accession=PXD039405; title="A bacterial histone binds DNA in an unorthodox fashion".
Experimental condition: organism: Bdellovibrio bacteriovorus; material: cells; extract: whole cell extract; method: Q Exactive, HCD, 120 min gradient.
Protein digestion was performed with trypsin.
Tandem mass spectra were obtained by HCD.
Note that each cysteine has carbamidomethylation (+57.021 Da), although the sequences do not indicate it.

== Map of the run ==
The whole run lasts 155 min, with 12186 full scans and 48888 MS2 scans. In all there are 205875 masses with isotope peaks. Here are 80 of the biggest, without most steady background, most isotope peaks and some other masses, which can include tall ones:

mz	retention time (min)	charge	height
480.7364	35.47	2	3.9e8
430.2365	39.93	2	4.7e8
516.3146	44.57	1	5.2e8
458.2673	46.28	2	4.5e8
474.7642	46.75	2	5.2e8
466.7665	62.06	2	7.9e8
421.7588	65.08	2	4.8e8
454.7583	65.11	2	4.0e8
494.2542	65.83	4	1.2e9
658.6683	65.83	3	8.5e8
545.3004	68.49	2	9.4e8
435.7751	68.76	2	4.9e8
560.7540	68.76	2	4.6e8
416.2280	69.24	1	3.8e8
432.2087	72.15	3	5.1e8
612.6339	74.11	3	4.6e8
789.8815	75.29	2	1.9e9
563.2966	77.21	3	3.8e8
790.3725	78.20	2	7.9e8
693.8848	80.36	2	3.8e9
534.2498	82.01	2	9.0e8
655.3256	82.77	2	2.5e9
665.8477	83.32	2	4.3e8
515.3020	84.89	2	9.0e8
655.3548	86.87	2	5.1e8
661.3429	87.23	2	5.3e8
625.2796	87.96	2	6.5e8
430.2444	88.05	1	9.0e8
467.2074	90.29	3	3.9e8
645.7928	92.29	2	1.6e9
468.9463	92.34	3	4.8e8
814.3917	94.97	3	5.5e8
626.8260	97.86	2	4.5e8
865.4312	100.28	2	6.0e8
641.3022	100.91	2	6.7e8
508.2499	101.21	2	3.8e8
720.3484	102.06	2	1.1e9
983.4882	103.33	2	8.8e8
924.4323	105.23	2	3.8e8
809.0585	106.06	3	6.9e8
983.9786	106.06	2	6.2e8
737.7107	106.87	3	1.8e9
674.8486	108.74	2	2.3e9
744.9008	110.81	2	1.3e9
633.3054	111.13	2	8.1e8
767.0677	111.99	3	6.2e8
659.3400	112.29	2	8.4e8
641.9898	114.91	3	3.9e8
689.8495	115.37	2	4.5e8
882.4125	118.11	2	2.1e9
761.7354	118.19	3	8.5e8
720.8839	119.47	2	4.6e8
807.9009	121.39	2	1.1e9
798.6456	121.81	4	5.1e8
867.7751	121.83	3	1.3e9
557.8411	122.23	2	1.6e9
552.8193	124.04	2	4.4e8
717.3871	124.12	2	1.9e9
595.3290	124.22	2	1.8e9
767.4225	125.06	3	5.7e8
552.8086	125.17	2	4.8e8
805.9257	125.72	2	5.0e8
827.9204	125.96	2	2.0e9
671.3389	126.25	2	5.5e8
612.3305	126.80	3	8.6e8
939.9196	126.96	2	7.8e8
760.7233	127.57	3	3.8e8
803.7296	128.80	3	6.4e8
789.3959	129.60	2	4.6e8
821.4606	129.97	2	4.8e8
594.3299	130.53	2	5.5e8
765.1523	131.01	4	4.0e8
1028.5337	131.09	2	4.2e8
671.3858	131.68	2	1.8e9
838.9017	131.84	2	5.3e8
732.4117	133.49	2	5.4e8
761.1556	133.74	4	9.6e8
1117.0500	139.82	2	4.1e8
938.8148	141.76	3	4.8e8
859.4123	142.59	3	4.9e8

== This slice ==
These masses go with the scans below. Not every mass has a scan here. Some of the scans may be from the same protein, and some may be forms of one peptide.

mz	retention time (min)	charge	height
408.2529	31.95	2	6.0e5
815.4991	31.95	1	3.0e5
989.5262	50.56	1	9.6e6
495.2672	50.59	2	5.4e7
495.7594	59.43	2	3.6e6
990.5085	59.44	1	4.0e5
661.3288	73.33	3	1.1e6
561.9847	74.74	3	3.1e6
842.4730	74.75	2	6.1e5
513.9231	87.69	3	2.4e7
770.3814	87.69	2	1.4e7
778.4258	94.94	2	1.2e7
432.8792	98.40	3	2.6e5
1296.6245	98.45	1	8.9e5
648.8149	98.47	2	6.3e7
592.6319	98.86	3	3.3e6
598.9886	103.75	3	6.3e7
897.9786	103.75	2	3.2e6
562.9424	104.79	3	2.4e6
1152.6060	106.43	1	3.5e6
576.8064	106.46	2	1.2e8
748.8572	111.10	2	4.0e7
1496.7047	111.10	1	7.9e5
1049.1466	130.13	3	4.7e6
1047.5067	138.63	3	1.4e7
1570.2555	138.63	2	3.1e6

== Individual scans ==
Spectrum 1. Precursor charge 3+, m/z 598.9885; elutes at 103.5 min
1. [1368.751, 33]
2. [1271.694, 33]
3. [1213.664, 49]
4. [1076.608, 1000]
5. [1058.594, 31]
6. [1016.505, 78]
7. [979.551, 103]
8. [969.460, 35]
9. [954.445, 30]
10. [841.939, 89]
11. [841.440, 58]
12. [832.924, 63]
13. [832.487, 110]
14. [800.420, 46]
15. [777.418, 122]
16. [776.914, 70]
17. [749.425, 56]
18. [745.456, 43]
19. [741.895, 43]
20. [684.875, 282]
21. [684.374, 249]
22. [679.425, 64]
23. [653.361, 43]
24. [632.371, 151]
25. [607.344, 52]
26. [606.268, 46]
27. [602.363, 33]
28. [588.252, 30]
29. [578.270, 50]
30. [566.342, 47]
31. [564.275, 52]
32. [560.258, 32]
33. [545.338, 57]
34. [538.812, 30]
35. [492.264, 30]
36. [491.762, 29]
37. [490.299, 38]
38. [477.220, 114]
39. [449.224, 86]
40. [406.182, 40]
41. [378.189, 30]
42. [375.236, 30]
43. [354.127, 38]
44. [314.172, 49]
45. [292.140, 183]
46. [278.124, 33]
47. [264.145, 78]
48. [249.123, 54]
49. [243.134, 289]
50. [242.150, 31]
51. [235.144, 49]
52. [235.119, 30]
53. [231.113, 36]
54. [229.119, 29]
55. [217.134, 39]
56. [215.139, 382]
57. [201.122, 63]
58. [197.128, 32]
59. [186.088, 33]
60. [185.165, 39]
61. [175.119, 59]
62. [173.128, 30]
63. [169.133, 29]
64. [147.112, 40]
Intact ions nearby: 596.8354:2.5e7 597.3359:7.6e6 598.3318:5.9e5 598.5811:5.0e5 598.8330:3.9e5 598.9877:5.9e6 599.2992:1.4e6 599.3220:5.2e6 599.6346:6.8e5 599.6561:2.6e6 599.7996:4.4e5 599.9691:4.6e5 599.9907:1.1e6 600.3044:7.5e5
Explained peaks: 175.119 is y1 +R | 375.236 is y3 +SI | 545.338 is y5 +GL | 632.371 is y6 +S | 745.456 is y7 +I | 832.487 is y8 +S | 979.551 is y9 +F | 1076.608 is y10 +P | 538.812 is y10 2+ | 1213.664 is y11 +H | 607.344 is y11 2+ | 684.374 is y13 2+ +PG | 776.914 is y15 2+ +AN | 841.440 is y16 2+ +E | 243.134 is b2 +IE | 314.172 is b3 +A | 1058.594 is y10-H2O | 832.924 is y16-NH3 2+ | 564.275 is b6-H2O | 215.139 is a2 | 173.128 is internal-SI-CO | 186.088 is internal-AN | 201.122 is internal-SI | 235.119 is internal-HP | 292.140 is internal-PGH | 406.182 is internal-NPGH | 684.875 is y13 2+ isotope | 777.418 is y15 2+ isotope | 841.939 is y16 2+ isotope
Sequence: IEANPGHPFSISGLSIR - almost certain, 99%
Protein: Molybdopterin oxidoreductase, iron-sulfur binding subunit (hmoA, Q6MML9)

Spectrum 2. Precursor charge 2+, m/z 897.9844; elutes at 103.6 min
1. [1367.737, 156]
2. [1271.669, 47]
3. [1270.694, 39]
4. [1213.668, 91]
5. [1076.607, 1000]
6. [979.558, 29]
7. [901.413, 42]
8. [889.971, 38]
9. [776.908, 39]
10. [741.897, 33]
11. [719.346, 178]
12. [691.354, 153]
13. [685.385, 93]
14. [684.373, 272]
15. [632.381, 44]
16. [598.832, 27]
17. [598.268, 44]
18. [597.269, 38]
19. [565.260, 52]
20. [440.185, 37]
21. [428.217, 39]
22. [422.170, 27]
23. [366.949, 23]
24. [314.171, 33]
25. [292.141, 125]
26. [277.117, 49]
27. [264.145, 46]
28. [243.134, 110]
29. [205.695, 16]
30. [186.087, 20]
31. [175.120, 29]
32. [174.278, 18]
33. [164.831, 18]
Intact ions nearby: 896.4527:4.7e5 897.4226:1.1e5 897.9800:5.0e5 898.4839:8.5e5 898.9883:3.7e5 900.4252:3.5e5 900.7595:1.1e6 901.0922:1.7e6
Same neutral mass as scan 1, in a different charge state and at about the same time. Shared peaks include that scan's b3, y1, y6, y9, y10, y11, y13 2+ and y15 2+.
Explained peaks: 175.120 is y1 +R | 632.381 is y6 | 979.558 is y9 +FSI | 1076.607 is y10 +P | 1213.668 is y11 +H | 1270.694 is y12 +G | 1367.737 is y13 +P | 684.373 is y13 2+ | 776.908 is y15 2+ +AN | 243.134 is b2 +IE | 314.171 is b3 +A | 428.217 is b4 +N | 719.346 is b7 +PGH | 598.832 is y11-NH3 2+ | 565.260 is b6-NH3 | 691.354 is a7 | 186.087 is internal-AN | 292.141 is internal-PGH
Sequence: IEANPGHPFSISGLSIR - highly likely, 90%
Protein: Molybdopterin oxidoreductase, iron-sulfur binding subunit (hmoA, Q6MML9)

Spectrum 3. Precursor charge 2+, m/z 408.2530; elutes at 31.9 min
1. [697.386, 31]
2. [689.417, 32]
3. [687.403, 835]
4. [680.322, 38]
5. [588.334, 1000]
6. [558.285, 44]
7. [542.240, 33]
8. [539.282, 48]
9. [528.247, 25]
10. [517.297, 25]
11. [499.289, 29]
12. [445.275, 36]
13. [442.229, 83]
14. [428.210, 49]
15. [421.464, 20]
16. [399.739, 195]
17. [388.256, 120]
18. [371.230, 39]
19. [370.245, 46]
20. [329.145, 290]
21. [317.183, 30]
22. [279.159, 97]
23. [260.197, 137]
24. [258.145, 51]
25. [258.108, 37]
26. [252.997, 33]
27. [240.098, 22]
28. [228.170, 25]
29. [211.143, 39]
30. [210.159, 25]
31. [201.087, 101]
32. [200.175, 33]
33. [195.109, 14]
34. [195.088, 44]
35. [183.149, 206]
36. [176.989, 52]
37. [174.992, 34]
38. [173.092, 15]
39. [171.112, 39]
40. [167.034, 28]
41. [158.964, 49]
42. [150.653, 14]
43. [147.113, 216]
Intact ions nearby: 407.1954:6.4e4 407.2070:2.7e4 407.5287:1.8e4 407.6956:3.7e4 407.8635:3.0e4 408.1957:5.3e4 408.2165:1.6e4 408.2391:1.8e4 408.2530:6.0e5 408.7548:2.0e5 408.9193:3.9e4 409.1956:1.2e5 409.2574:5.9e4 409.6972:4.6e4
Explained peaks: 147.113 is y1 +K | 260.197 is y2 +L | 388.256 is y3 +Q | 517.297 is y4 +E | 588.334 is y5 +A | 687.403 is y6 +V | 228.170 is b2 +KV | 370.245 is y3-H2O | 371.230 is y3-NH3 | 499.289 is y4-H2O | 210.159 is b2-H2O | 211.143 is b2-NH3 | 539.282 is b5-NH3 | 200.175 is a2 | 399.739 is precursor-NH3 2+ | 171.112 is internal-VA | 173.092 is internal-AE-CO | 201.087 is internal-AE | 240.098 is internal-EQ-H2O | 258.108 is internal-EQ | 329.145 is internal-AEQ | 428.210 is internal-VAEQ | 442.229 is internal-AEQL
Sequence: KVAEQLK - almost certain, 99%
Protein: Molybdopterin oxidoreductase, iron-sulfur binding subunit (hmoA, Q6MML9)

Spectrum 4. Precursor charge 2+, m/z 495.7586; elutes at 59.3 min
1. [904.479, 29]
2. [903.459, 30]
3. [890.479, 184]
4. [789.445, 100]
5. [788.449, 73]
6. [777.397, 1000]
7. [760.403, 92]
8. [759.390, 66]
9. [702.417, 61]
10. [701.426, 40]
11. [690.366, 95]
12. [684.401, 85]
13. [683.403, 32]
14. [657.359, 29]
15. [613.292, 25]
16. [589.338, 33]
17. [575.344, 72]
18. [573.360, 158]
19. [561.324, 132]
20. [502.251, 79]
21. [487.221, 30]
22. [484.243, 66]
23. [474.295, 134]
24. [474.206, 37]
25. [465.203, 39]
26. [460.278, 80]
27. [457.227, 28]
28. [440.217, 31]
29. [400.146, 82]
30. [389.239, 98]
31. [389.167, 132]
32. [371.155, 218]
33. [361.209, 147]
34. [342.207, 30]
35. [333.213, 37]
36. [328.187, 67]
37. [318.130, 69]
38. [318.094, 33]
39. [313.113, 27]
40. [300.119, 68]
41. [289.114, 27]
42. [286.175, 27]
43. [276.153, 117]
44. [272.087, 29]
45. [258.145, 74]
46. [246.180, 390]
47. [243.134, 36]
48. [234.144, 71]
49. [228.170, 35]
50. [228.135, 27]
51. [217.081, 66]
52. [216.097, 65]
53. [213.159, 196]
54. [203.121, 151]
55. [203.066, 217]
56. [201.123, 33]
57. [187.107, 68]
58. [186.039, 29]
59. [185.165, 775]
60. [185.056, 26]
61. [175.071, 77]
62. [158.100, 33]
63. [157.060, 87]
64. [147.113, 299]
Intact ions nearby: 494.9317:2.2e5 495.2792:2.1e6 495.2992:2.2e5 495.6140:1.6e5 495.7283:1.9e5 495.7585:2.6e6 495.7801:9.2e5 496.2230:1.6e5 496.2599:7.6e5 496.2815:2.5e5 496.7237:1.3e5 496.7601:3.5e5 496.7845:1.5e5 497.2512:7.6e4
Explained peaks: 147.113 is y1 +K | 246.180 is y2 +V | 361.209 is y3 +D | 474.295 is y4 +I | 573.360 is y5 +V | 701.426 is y6 +Q | 788.449 is y7 +S | 203.066 is b2 +SN[Deamidated] | 228.170 is y2-H2O | 683.403 is y6-H2O | 684.401 is y6-NH3 | 342.207 is y6-H2O 2+ | 185.056 is b2-H2O | 186.039 is b2-NH3 | 272.087 is b3-H2O | 400.146 is b4-H2O | 175.071 is a2 | 328.187 is internal-VID
Sequence: SN[Deamidated]SQVIDVK - highly likely, 95%
Protein: Molybdopterin oxidoreductase, iron-sulfur binding subunit (hmoA, Q6MML9)

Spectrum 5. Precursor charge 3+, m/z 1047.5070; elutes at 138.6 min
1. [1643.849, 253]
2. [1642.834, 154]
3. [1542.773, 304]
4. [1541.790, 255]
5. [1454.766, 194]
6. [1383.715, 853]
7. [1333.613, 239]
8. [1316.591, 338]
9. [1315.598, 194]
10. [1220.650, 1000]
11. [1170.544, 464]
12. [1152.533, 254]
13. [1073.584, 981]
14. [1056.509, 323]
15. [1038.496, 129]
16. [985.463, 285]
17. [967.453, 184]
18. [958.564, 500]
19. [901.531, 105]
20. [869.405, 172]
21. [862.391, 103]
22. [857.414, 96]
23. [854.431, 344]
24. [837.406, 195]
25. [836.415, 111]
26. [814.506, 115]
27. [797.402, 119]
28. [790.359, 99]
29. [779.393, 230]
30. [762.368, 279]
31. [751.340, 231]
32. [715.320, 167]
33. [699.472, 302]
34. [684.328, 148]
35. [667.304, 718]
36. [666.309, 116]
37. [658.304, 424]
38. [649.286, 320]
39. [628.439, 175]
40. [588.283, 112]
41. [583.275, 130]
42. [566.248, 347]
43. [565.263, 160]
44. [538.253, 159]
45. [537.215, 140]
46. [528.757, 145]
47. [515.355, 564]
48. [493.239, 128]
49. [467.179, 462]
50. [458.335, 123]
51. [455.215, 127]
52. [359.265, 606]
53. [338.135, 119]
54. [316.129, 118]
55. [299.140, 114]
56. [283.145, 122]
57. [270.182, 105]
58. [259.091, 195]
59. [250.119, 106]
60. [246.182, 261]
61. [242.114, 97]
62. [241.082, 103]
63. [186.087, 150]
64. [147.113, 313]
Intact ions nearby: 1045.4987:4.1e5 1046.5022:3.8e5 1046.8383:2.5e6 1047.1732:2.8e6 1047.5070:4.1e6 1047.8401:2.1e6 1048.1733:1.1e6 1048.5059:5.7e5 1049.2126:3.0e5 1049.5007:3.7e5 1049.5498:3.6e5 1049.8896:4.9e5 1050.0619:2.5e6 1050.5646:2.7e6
Explained peaks: 147.113 is y1 +K | 246.182 is y2 +V | 359.265 is y3 +L | 458.335 is y4 +V | 515.355 is y5 +G | 628.439 is y6 +L | 699.472 is y7 +A | 814.506 is y8 +D | 901.531 is y9 +S | 958.564 is y10 +G | 1073.584 is y11 +D | 1220.650 is y12 +F | 1383.715 is y13 +Y | 1454.766 is y14 +A | 1541.790 is y15 +S | 1642.834 is y16 +T | 583.275 is b5 | 684.328 is b6 +T | 797.402 is b7 +L | 854.431 is b8 +G | 985.463 is b9 +M | 1056.509 is b10 +A | 1170.544 is b11 +N | 1333.613 is b12 +Y | 338.135 is b3-NH3 | 467.179 is b4-NH3 | 565.263 is b5-H2O | 566.248 is b5-NH3 | 666.309 is b6-H2O | 667.304 is b6-NH3 | 779.393 is b7-H2O | 836.415 is b8-H2O | 837.406 is b8-NH3 | 967.453 is b9-H2O | 1038.496 is b10-H2O | 1152.533 is b11-H2O | 1315.598 is b12-H2O | 1316.591 is b12-NH3 | 186.087 is internal-AN | 241.082 is internal-EE-H2O | 259.091 is internal-EE | 270.182 is internal-LGV | 455.215 is internal-PEEV | 1643.849 is y16 isotope
Sequence: QPEEVTLGMANYYTSAYFDGSDALGVLVK selected as M+2 - almost certain, 99%
Protein: Molybdopterin oxidoreductase, iron-sulfur binding subunit (hmoA, Q6MML9)

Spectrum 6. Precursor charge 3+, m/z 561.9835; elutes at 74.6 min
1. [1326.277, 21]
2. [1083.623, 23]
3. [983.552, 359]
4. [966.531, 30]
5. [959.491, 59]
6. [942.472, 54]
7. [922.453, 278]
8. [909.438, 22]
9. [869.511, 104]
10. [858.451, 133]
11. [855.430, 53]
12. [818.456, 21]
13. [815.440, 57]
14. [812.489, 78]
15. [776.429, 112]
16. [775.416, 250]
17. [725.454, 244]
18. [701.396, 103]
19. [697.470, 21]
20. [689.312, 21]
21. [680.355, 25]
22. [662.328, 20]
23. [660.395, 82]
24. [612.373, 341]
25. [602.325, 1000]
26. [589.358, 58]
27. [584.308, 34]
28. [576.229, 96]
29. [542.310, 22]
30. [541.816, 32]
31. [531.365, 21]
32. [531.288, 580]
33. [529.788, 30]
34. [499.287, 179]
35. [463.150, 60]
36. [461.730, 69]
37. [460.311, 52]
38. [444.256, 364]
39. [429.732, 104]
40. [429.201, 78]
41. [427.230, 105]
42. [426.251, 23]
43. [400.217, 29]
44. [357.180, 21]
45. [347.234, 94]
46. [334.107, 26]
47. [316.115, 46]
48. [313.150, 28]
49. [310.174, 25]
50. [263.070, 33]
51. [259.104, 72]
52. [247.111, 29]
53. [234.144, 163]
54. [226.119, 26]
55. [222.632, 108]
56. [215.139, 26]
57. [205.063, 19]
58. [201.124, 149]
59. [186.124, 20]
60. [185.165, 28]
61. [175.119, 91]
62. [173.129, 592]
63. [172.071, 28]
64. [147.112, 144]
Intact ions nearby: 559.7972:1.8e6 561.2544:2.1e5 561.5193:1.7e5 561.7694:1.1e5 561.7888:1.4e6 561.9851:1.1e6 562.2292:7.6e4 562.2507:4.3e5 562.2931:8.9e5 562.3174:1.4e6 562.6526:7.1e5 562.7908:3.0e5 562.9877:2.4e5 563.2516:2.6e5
Explained peaks: 175.119 is y1 +R | 444.256 is y4 +PAT | 222.632 is y4 2+ | 531.288 is y5 +S | 602.325 is y6 +A | 701.396 is y7 +V | 815.440 is y8 +N | 959.491 is y10 +SG | 186.124 is b2 +KG | 400.217 is b4 +DV | 499.287 is b5 +V | 612.373 is b6 +I | 725.454 is b7 +L | 812.489 is b8 +S | 869.511 is b9 +G | 983.552 is b10 +N | 541.816 is b11 2+ +V | 426.251 is y4-H2O | 427.230 is y4-NH3 | 855.430 is y9-NH3 | 942.472 is y10-NH3 | 966.531 is b10-NH3 | 172.071 is internal-GN | 173.129 is internal-LS-CO | 201.124 is internal-LS | 259.104 is internal-SGN
Sequence: KGDVVILSGNVASPATR - almost certain, 99%
Protein: Molybdopterin oxidoreductase, iron-sulfur binding subunit (hmoA, Q6MML9)

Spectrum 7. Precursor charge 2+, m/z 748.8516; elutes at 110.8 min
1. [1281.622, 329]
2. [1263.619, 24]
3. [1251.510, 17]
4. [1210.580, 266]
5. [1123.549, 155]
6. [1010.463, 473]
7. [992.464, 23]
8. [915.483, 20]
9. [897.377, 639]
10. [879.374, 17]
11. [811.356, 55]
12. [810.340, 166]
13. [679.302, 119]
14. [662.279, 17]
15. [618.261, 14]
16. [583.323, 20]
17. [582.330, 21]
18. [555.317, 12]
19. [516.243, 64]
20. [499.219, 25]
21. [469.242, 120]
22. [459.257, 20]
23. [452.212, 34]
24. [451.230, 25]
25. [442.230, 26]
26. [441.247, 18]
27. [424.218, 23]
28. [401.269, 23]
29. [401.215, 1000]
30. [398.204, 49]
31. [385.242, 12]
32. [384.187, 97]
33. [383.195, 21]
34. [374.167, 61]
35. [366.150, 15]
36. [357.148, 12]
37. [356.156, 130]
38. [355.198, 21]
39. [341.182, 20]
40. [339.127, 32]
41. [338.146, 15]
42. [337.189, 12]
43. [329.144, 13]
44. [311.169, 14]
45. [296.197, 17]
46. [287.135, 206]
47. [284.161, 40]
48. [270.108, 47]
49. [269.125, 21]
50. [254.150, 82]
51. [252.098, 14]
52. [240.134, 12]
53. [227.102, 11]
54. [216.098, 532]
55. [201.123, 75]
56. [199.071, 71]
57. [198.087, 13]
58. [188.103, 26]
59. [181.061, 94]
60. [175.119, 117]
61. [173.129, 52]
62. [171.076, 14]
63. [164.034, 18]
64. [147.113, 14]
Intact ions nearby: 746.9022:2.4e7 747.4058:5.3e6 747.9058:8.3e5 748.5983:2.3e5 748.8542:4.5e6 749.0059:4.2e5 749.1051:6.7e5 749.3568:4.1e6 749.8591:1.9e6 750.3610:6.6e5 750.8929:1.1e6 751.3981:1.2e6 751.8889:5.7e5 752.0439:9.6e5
Explained peaks: 175.119 is y1 +R | 401.215 is y3 +PE | 516.243 is y4 +D | 679.302 is y5 +Y | 810.340 is y6 +M | 897.377 is y7 +S | 1010.463 is y8 +L | 1123.549 is y9 +L | 1210.580 is y10 +S | 1281.622 is y11 +A | 216.098 is b2 +SQ | 287.135 is b3 +A | 374.167 is b4 +S | 384.187 is y3-NH3 | 499.219 is y4-NH3 | 662.279 is y5-NH3 | 879.374 is y7-H2O | 198.087 is b2-H2O | 199.071 is b2-NH3 | 269.125 is b3-H2O | 270.108 is b3-NH3 | 356.156 is b4-H2O | 469.242 is b5-H2O | 582.330 is b6-H2O | 188.103 is a2 | 173.129 is internal-SL-CO | 201.123 is internal-SL | 227.102 is internal-PE | 385.242 is internal-ASLL
Sequence: SQASLLSMYDPER - highly likely, 90%
Protein: Molybdopterin oxidoreductase, iron-sulfur binding subunit (hmoA, Q6MML9)

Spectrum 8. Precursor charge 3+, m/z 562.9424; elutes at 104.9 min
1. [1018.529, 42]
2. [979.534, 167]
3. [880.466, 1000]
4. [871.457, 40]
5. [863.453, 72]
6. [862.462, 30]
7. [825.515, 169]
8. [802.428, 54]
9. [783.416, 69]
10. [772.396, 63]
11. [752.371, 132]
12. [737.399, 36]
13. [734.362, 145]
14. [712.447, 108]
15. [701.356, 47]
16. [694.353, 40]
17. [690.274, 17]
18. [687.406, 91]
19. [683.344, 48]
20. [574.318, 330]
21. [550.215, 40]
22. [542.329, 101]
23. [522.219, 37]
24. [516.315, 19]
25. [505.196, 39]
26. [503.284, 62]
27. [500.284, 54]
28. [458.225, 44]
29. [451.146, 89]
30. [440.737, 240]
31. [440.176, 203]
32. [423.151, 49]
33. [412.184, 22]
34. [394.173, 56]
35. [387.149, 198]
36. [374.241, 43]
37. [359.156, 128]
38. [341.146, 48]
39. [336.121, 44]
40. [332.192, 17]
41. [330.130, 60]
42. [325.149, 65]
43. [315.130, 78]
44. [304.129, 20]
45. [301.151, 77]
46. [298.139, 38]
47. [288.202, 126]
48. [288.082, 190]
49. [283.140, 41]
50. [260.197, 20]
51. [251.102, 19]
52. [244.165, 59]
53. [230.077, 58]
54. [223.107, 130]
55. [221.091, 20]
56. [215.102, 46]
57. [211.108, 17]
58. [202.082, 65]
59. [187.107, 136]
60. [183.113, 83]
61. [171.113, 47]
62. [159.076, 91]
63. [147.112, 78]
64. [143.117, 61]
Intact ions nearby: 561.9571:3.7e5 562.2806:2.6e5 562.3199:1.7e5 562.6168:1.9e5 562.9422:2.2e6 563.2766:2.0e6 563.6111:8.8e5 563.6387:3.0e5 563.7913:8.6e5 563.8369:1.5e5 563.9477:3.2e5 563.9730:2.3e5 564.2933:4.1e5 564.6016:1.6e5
Explained peaks: 147.112 is y1 +K | 783.416 is y6 | 880.466 is y7 +P | 440.737 is y7 2+ | 979.534 is y8 +V | 683.344 is y12 2+ | 159.076 is b2 +AS | 862.462 is y7-H2O | 304.129 is b3-H2O | 690.274 is b7-H2O | 288.082 is internal-GDD | 330.130 is internal-DDV | 336.121 is internal-YGD | 387.149 is internal-GDDV | 423.151 is internal-SYGD | 451.146 is internal-YGDD | 734.362 is internal-PAFRFD
Sequence: ASYGDDVVPAFRFDK - highly likely, 90%
Protein: Molybdopterin oxidoreductase, iron-sulfur binding subunit (hmoA, Q6MML9)

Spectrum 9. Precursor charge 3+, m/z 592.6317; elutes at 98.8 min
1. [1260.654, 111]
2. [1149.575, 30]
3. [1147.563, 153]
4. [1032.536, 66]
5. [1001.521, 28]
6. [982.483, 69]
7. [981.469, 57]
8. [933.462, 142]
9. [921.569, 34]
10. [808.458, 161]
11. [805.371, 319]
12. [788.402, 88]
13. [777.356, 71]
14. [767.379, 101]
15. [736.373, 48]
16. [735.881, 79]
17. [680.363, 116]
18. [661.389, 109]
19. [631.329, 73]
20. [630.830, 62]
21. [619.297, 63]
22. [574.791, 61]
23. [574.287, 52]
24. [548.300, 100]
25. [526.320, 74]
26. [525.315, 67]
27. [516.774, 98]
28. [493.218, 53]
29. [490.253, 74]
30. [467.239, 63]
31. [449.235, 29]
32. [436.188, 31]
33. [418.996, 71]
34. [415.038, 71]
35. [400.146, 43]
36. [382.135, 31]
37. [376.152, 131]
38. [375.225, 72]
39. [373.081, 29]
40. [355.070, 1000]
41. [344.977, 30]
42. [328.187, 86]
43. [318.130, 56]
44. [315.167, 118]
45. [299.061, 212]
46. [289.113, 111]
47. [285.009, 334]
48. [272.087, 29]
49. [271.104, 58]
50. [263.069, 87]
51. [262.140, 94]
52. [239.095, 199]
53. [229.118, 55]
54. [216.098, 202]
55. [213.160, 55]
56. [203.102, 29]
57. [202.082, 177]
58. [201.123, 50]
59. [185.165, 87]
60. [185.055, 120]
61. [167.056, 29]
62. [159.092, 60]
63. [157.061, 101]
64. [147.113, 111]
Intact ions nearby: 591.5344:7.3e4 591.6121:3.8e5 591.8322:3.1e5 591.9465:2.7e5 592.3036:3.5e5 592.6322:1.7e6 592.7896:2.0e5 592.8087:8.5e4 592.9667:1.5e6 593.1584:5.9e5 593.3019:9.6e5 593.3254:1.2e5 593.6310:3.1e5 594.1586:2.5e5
Explained peaks: 147.113 is y1 +K | 262.140 is y2 +D | 375.225 is y3 +L | 490.253 is y4 +D | 619.297 is y5 +E | 805.371 is y6 +W | 933.462 is y7 +K | 467.239 is y7 2+ | 1032.536 is y8 +V | 516.774 is y8 2+ | 1147.563 is y9 +D | 574.287 is y9 2+ | 1260.654 is y10 +I | 630.830 is y10 2+ | 680.363 is y11 2+ +V | 202.082 is b2 +SN | 289.113 is b3 +S | 735.881 is y12-NH3 2+ | 185.055 is b2-NH3 | 271.104 is b3-H2O | 272.087 is b3-NH3 | 400.146 is b4-NH3 | 315.167 is internal-SQV | 328.187 is internal-VID | 159.092 is immonium W | 574.791 is y9 2+ isotope | 631.329 is y10 2+ isotope
Sequence: SNSQVIDVKWEDLDK - almost certain, 99%
Protein: Molybdopterin oxidoreductase, iron-sulfur binding subunit (hmoA, Q6MML9)

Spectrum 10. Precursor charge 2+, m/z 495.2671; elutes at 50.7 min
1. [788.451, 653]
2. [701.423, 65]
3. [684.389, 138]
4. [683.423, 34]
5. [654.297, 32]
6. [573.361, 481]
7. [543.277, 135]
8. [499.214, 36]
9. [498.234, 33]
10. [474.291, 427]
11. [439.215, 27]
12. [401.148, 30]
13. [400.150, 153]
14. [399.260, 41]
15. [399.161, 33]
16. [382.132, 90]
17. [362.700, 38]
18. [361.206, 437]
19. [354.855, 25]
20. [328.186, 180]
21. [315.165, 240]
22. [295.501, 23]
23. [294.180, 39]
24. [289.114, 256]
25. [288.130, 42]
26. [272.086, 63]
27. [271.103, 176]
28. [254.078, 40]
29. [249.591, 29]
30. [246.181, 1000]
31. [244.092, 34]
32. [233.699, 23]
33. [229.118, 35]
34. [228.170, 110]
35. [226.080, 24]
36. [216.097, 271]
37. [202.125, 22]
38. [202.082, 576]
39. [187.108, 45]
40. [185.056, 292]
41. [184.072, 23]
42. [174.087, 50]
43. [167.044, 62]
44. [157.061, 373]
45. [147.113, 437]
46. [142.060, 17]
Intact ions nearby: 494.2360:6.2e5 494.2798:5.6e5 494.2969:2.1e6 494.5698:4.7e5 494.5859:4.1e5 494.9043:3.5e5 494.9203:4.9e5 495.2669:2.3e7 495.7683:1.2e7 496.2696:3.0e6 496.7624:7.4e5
Compared with scan 4, the neutral mass is about 0.98 Da lighter. Recurring here: that scan's y1, y2, y3, y4, y5, y6 and y7. Shifted by that mass: that scan's b2 to 202.082.
Explained peaks: 147.113 is y1 +K | 246.181 is y2 +V | 361.206 is y3 +D | 474.291 is y4 +I | 573.361 is y5 +V | 701.423 is y6 +Q | 788.451 is y7 +S | 202.082 is b2 +SN | 289.114 is b3 +S | 228.170 is y2-H2O | 684.389 is y6-NH3 | 184.072 is b2-H2O | 185.056 is b2-NH3 | 271.103 is b3-H2O | 272.086 is b3-NH3 | 399.161 is b4-H2O | 400.150 is b4-NH3 | 498.234 is b5-H2O | 499.214 is b5-NH3 | 174.087 is a2 | 216.097 is internal-SQ | 229.118 is internal-ID | 315.165 is internal-SQV | 328.186 is internal-VID
Sequence: SNSQVIDVK - almost certain, 99%
Protein: Molybdopterin oxidoreductase, iron-sulfur binding subunit (hmoA, Q6MML9)

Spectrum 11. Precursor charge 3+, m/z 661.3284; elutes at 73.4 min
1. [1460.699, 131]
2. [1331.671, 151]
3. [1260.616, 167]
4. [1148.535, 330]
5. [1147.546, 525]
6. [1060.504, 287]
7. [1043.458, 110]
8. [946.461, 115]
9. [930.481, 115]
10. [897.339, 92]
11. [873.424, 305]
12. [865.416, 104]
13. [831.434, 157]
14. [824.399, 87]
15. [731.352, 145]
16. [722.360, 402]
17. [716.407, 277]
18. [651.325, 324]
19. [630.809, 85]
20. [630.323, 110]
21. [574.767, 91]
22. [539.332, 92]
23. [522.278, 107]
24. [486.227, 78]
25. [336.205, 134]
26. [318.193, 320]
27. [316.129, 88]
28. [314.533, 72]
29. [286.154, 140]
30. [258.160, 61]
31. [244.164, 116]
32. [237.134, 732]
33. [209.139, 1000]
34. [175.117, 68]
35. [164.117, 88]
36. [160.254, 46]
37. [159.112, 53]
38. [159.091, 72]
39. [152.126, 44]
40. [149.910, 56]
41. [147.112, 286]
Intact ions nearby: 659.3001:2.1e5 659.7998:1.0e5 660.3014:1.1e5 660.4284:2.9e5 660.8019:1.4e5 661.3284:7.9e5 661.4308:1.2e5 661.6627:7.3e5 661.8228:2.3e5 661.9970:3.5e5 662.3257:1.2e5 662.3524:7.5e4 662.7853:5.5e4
Explained peaks: 147.112 is y1 +K | 716.407 is y6 | 831.434 is y7 +D | 946.461 is y8 +D | 1060.504 is y9 +N | 1147.546 is y10 +S | 1260.616 is y11 +L | 630.809 is y11 2+ | 1331.671 is y12 +A | 1460.699 is y13 +E | 873.424 is y15 2+ +VW | 237.134 is b2 +HV | 336.205 is b3 +V | 522.278 is b4 +W | 651.325 is b5 +E | 722.360 is b6 +A | 1043.458 is y9-NH3 | 318.193 is b3-H2O | 209.139 is a2 | 258.160 is internal-VW-CO | 286.154 is internal-VW | 316.129 is internal-WE | 486.227 is internal-DDVR | 159.091 is immonium W
Sequence: HVVWEALSNDDVREGQK - almost certain, 99%
Protein: Molybdopterin oxidoreductase, iron-sulfur binding subunit (hmoA, Q6MML9)

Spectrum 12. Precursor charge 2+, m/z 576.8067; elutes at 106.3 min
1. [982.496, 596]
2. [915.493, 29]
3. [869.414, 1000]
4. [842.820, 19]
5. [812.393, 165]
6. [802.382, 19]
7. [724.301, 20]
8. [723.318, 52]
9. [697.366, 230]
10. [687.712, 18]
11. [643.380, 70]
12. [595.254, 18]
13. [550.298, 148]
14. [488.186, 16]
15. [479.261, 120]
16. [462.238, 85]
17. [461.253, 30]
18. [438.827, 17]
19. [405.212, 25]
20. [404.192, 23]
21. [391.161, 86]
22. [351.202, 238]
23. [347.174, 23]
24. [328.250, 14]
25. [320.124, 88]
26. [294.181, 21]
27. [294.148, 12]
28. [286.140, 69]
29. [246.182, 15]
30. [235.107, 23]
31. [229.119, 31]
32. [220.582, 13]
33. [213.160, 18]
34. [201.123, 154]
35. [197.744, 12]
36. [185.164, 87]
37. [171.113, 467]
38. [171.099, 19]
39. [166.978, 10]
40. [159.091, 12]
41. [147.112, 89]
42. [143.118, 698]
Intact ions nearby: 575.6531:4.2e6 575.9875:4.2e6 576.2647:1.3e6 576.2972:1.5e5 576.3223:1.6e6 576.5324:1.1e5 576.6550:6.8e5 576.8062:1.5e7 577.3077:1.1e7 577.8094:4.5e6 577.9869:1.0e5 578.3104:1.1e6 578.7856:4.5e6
Explained peaks: 147.112 is y1 +K | 294.181 is y2 +F | 351.202 is y3 +G | 479.261 is y4 +Q | 550.298 is y5 +A | 697.366 is y6 +F | 812.393 is y7 +D | 869.414 is y8 +G | 982.496 is y9 +I | 171.113 is b2 +AV | 461.253 is y4-H2O | 462.238 is y4-NH3 | 143.118 is a2 | 185.164 is internal-VI-CO | 213.160 is internal-VI | 286.140 is internal-IGD | 320.124 is internal-GDF | 347.174 is internal-FAQ | 391.161 is internal-GDFA | 404.192 is internal-FAQG
Sequence: AVIGDFAQGFK - almost certain, 99%
Protein: Molybdopterin oxidoreductase, iron-sulfur binding subunit (hmoA, Q6MML9)

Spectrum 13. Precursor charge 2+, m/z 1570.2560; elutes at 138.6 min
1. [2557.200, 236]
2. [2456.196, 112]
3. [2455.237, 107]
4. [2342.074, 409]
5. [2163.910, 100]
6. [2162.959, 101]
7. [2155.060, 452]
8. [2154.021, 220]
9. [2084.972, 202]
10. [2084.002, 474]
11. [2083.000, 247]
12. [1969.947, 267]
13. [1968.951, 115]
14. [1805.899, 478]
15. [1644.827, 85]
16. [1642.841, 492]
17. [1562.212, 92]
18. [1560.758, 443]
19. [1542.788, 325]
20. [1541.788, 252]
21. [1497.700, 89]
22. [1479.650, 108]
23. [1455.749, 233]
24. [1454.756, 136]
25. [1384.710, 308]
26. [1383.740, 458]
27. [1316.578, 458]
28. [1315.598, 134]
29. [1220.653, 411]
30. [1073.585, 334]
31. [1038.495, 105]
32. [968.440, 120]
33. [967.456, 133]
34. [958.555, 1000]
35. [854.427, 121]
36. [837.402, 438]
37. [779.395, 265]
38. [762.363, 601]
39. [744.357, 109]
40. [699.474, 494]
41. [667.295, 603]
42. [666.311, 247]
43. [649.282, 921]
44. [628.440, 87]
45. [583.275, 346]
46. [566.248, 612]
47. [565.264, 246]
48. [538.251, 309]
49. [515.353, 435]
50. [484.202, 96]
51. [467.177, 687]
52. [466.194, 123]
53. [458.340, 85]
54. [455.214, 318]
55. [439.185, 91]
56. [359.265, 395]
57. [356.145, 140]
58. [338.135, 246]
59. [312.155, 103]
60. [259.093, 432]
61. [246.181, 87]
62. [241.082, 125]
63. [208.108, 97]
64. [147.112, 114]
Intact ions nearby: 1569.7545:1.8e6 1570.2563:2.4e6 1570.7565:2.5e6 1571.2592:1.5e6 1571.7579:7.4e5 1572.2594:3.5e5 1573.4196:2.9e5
Explained peaks: 147.112 is y1 +K | 246.181 is y2 +V | 359.265 is y3 +L | 458.340 is y4 +V | 515.353 is y5 +G | 628.440 is y6 +L | 699.474 is y7 +A | 958.555 is y10 +GSD | 1073.585 is y11 +D | 1220.653 is y12 +F | 1383.740 is y13 +Y | 1454.756 is y14 +A | 1541.788 is y15 +S | 1642.841 is y16 +T | 1805.899 is y17 +Y | 1968.951 is y18 +Y | 2083.000 is y19 +N | 2154.021 is y20 +A | 2342.074 is y22 +GM | 484.202 is b4 | 583.275 is b5 +V | 854.427 is b8 +TLG | 208.108 is b2-H2O | 338.135 is b3-NH3 | 466.194 is b4-H2O | 467.177 is b4-NH3 | 565.264 is b5-H2O | 566.248 is b5-NH3 | 666.311 is b6-H2O | 667.295 is b6-NH3 | 779.395 is b7-H2O | 837.402 is b8-NH3 | 967.456 is b9-H2O | 968.440 is b9-NH3 | 1038.495 is b10-H2O | 1315.598 is b12-H2O | 1316.578 is b12-NH3 | 1479.650 is b13-NH3 | 2162.959 is b19-H2O | 2163.910 is b19-NH3 | 1560.758 is precursor-H2O 2+ | 241.082 is internal-EE-H2O | 259.093 is internal-EE | 356.145 is internal-PEE | 455.214 is internal-PEEV | 1455.749 is y14 isotope | 1542.788 is y15 isotope | 1969.947 is y18 isotope | 2084.002 is y19 isotope
Sequence: QPEEVTLGMANYYTSAYFDGSDALGVLVK selected as M+1 - almost certain, 99%
Protein: Molybdopterin oxidoreductase, iron-sulfur binding subunit (hmoA, Q6MML9)

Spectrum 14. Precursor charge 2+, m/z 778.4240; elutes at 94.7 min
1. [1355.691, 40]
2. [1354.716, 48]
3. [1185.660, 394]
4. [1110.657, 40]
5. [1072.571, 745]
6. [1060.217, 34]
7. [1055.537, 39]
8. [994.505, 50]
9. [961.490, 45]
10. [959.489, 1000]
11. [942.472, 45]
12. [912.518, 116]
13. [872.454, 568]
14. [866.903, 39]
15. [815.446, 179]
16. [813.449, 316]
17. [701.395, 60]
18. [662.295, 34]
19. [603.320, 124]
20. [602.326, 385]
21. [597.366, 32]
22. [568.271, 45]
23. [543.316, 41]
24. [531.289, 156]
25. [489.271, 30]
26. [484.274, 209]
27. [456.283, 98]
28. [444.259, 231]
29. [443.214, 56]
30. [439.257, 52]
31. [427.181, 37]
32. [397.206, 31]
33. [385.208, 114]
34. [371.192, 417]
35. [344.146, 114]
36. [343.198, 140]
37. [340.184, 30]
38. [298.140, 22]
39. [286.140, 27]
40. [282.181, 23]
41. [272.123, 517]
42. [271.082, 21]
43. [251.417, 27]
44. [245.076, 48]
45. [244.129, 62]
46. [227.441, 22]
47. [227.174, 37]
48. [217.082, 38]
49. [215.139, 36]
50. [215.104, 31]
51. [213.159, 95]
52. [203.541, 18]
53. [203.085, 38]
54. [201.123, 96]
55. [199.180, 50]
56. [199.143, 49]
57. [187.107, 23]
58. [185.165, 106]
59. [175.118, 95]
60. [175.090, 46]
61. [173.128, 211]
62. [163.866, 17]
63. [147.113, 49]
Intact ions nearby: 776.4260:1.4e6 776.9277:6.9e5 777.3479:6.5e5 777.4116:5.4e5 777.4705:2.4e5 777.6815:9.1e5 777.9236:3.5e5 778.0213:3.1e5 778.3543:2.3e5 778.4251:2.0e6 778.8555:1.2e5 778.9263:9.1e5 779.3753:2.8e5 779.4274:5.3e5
Relative to scan 6, the neutral mass is about 128.10 Da lighter. The peaks in common include scan 6's y1, y4, y5, y6, y7, y8 and y10. Shifted by that mass: scan 6's b4 to 272.123 (b3 here), b5 to 371.192 (b4 here), b6 to 484.274 (b5 here), b7 to 597.366 (b6 here).
Explained peaks: 175.118 is y1 +R | 444.259 is y4 +PAT | 531.289 is y5 +S | 602.326 is y6 +A | 701.395 is y7 +V | 815.446 is y8 +N | 872.454 is y9 +G | 959.489 is y10 +S | 1072.571 is y11 +L | 1185.660 is y12 +I | 272.123 is b3 +GDV | 371.192 is b4 +V | 484.274 is b5 +I | 597.366 is b6 +L | 942.472 is y10-NH3 | 1055.537 is y11-NH3 | 244.129 is a3 | 343.198 is a4 | 456.283 is a5 | 173.128 is internal-LS-CO | 185.165 is internal-VI-CO | 187.107 is internal-DV-CO | 199.143 is internal-VV | 199.180 is internal-IL-CO | 201.123 is internal-LS | 213.159 is internal-VI | 215.104 is internal-DV | 227.174 is internal-IL
Sequence: GDVVILSGNVASPATR - almost certain, 99%
Protein: Molybdopterin oxidoreductase, iron-sulfur binding subunit (hmoA, Q6MML9)

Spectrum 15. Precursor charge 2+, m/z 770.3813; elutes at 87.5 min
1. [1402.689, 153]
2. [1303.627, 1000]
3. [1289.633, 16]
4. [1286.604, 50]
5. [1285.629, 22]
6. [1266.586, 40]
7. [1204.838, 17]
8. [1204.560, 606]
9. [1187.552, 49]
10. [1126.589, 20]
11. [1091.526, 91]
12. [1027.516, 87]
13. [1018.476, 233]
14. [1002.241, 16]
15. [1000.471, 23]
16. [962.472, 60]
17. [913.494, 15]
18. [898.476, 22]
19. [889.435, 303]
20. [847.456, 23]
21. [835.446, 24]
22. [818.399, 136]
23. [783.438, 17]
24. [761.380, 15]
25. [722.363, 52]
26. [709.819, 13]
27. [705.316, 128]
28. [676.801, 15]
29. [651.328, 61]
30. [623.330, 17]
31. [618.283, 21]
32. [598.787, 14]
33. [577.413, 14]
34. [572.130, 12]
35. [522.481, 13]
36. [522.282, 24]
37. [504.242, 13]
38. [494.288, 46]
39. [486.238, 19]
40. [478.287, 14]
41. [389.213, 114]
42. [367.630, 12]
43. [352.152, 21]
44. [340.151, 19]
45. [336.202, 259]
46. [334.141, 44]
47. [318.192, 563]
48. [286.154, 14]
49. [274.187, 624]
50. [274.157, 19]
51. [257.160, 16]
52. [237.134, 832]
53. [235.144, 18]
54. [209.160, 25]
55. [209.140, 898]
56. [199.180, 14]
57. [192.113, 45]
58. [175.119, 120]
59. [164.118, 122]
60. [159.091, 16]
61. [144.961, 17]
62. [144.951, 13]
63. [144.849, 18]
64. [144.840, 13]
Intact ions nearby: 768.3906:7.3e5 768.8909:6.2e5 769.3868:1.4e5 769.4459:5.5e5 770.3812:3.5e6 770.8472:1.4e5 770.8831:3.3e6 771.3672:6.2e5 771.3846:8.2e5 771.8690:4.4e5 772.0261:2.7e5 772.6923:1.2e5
Compared with scan 11, this peptide measures about 442.22 Da lighter. Shared peaks include that scan's b2, b3, b4, b5 and b6. Moved by the same mass: scan 11's y6 to 274.187 (y2 here), y7 to 389.213 (y3 here), y8 to 504.242 (y4 here), y9 to 618.283 (y5 here), y10 to 705.316 (y6 here).
Explained peaks: 175.119 is y1 +R | 274.187 is y2 +V | 389.213 is y3 +D | 504.242 is y4 +D | 618.283 is y5 +N | 705.316 is y6 +S | 818.399 is y7 +L | 889.435 is y8 +A | 1018.476 is y9 +E | 1204.560 is y10 +W | 1303.627 is y11 +V | 1402.689 is y12 +V | 237.134 is b2 +HV | 336.202 is b3 +V | 522.282 is b4 +W | 651.328 is b5 +E | 722.363 is b6 +A | 835.446 is b7 +L | 1266.586 is b11 | 257.160 is y2-NH3 | 1000.471 is y9-H2O | 1285.629 is y11-H2O | 1286.604 is y11-NH3 | 318.192 is b3-H2O | 209.140 is a2 | 494.288 is a4 | 623.330 is a5 | 761.380 is precursor-H2O 2+ | 286.154 is internal-VW | 486.238 is internal-VWEA | 159.091 is immonium W
Sequence: HVVWEALSNDDVR - almost certain, 99%
Protein: Molybdopterin oxidoreductase, iron-sulfur binding subunit (hmoA, Q6MML9)

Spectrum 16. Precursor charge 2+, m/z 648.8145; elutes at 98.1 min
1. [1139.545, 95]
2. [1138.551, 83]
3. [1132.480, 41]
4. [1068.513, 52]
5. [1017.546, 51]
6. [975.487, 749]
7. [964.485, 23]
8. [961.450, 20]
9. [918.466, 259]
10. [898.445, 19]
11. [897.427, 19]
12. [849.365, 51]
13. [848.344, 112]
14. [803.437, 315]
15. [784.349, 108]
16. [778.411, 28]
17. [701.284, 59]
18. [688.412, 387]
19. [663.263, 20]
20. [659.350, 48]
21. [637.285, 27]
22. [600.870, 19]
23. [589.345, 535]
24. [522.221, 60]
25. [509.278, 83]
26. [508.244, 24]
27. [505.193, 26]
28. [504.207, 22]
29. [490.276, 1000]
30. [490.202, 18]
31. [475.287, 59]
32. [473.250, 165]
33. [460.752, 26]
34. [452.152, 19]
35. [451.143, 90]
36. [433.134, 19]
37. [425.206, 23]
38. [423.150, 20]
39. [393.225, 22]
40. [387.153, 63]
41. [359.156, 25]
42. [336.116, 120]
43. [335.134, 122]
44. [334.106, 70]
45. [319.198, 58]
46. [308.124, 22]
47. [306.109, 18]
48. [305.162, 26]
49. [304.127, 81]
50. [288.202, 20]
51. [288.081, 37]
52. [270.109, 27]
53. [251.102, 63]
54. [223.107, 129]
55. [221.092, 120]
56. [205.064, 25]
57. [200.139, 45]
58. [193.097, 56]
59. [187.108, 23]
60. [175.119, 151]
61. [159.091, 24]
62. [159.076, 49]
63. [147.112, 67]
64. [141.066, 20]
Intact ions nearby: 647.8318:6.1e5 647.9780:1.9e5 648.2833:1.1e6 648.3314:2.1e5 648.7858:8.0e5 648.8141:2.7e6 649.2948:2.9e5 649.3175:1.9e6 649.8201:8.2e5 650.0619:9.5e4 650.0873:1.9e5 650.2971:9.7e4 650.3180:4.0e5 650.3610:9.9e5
Against scan 8, the neutral mass is about 390.19 Da lighter. The peaks in common include scan 8's b2. Moved by the same mass: scan 8's y6 to 393.225 (y3 here), y7 to 490.276 (y4 here), y8 to 589.345 (y5 here).
Explained peaks: 175.119 is y1 +R | 393.225 is y3 +AF | 490.276 is y4 +P | 589.345 is y5 +V | 688.412 is y6 +V | 803.437 is y7 +D | 918.466 is y8 +D | 975.487 is y9 +G | 1138.551 is y10 +Y | 159.076 is b2 +AS | 305.162 is y2-NH3 | 473.250 is y4-NH3 | 141.066 is b2-H2O | 304.127 is b3-H2O | 193.097 is internal-YG-CO | 221.092 is internal-YG | 223.107 is internal-SY-CO | 251.102 is internal-SY | 288.081 is internal-GDD | 308.124 is internal-SYG | 336.116 is internal-YGD | 387.153 is internal-GDDV | 423.150 is internal-SYGD | 451.143 is internal-YGDD | 1139.545 is y10 isotope
Sequence: ASYGDDVVPAFR - almost certain, 99%
Protein: Molybdopterin oxidoreductase, iron-sulfur binding subunit (hmoA, Q6MML9)

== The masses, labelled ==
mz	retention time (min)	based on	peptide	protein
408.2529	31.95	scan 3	KVAEQLK	hmoA
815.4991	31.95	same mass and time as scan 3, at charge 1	KVAEQLK	hmoA
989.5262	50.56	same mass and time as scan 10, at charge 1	SNSQVIDVK	hmoA
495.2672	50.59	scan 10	SNSQVIDVK	hmoA
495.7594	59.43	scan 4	SN[Deamidated]SQVIDVK	hmoA
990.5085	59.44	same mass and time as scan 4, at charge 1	SN[Deamidated]SQVIDVK	hmoA
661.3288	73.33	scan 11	HVVWEALSNDDVREGQK	hmoA
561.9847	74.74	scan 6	KGDVVILSGNVASPATR	hmoA
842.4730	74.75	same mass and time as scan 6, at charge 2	KGDVVILSGNVASPATR	hmoA
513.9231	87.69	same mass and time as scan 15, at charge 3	HVVWEALSNDDVR	hmoA
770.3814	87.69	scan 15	HVVWEALSNDDVR	hmoA
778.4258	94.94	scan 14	GDVVILSGNVASPATR	hmoA
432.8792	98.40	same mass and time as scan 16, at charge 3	ASYGDDVVPAFR	hmoA
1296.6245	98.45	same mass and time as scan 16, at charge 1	ASYGDDVVPAFR	hmoA
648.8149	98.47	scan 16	ASYGDDVVPAFR	hmoA
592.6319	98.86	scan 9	SNSQVIDVKWEDLDK	hmoA
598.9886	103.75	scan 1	IEANPGHPFSISGLSIR	hmoA
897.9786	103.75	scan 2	IEANPGHPFSISGLSIR	hmoA
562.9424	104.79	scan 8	ASYGDDVVPAFRFDK	hmoA
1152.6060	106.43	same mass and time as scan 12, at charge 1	AVIGDFAQGFK	hmoA
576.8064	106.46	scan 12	AVIGDFAQGFK	hmoA
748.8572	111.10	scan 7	SQASLLSMYDPER	hmoA
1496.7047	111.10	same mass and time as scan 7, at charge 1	SQASLLSMYDPER	hmoA
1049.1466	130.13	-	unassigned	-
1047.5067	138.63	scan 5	QPEEVTLGMANYYTSAYFDGSDALGVLVK selected as M+2	hmoA
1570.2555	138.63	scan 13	QPEEVTLGMANYYTSAYFDGSDALGVLVK selected as M+1	hmoA

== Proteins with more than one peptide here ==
- Scans 1, 2, 3, 4, 5, 6, 7, 8, 9, 10, 11, 12, 13, 14, 15 and 16: 13 peptides of Molybdopterin oxidoreductase, iron-sulfur binding subunit (hmoA, Q6MML9). These scans cover residues 84-112, 121-150, 164-213 and 216-247 of its 1033 residues.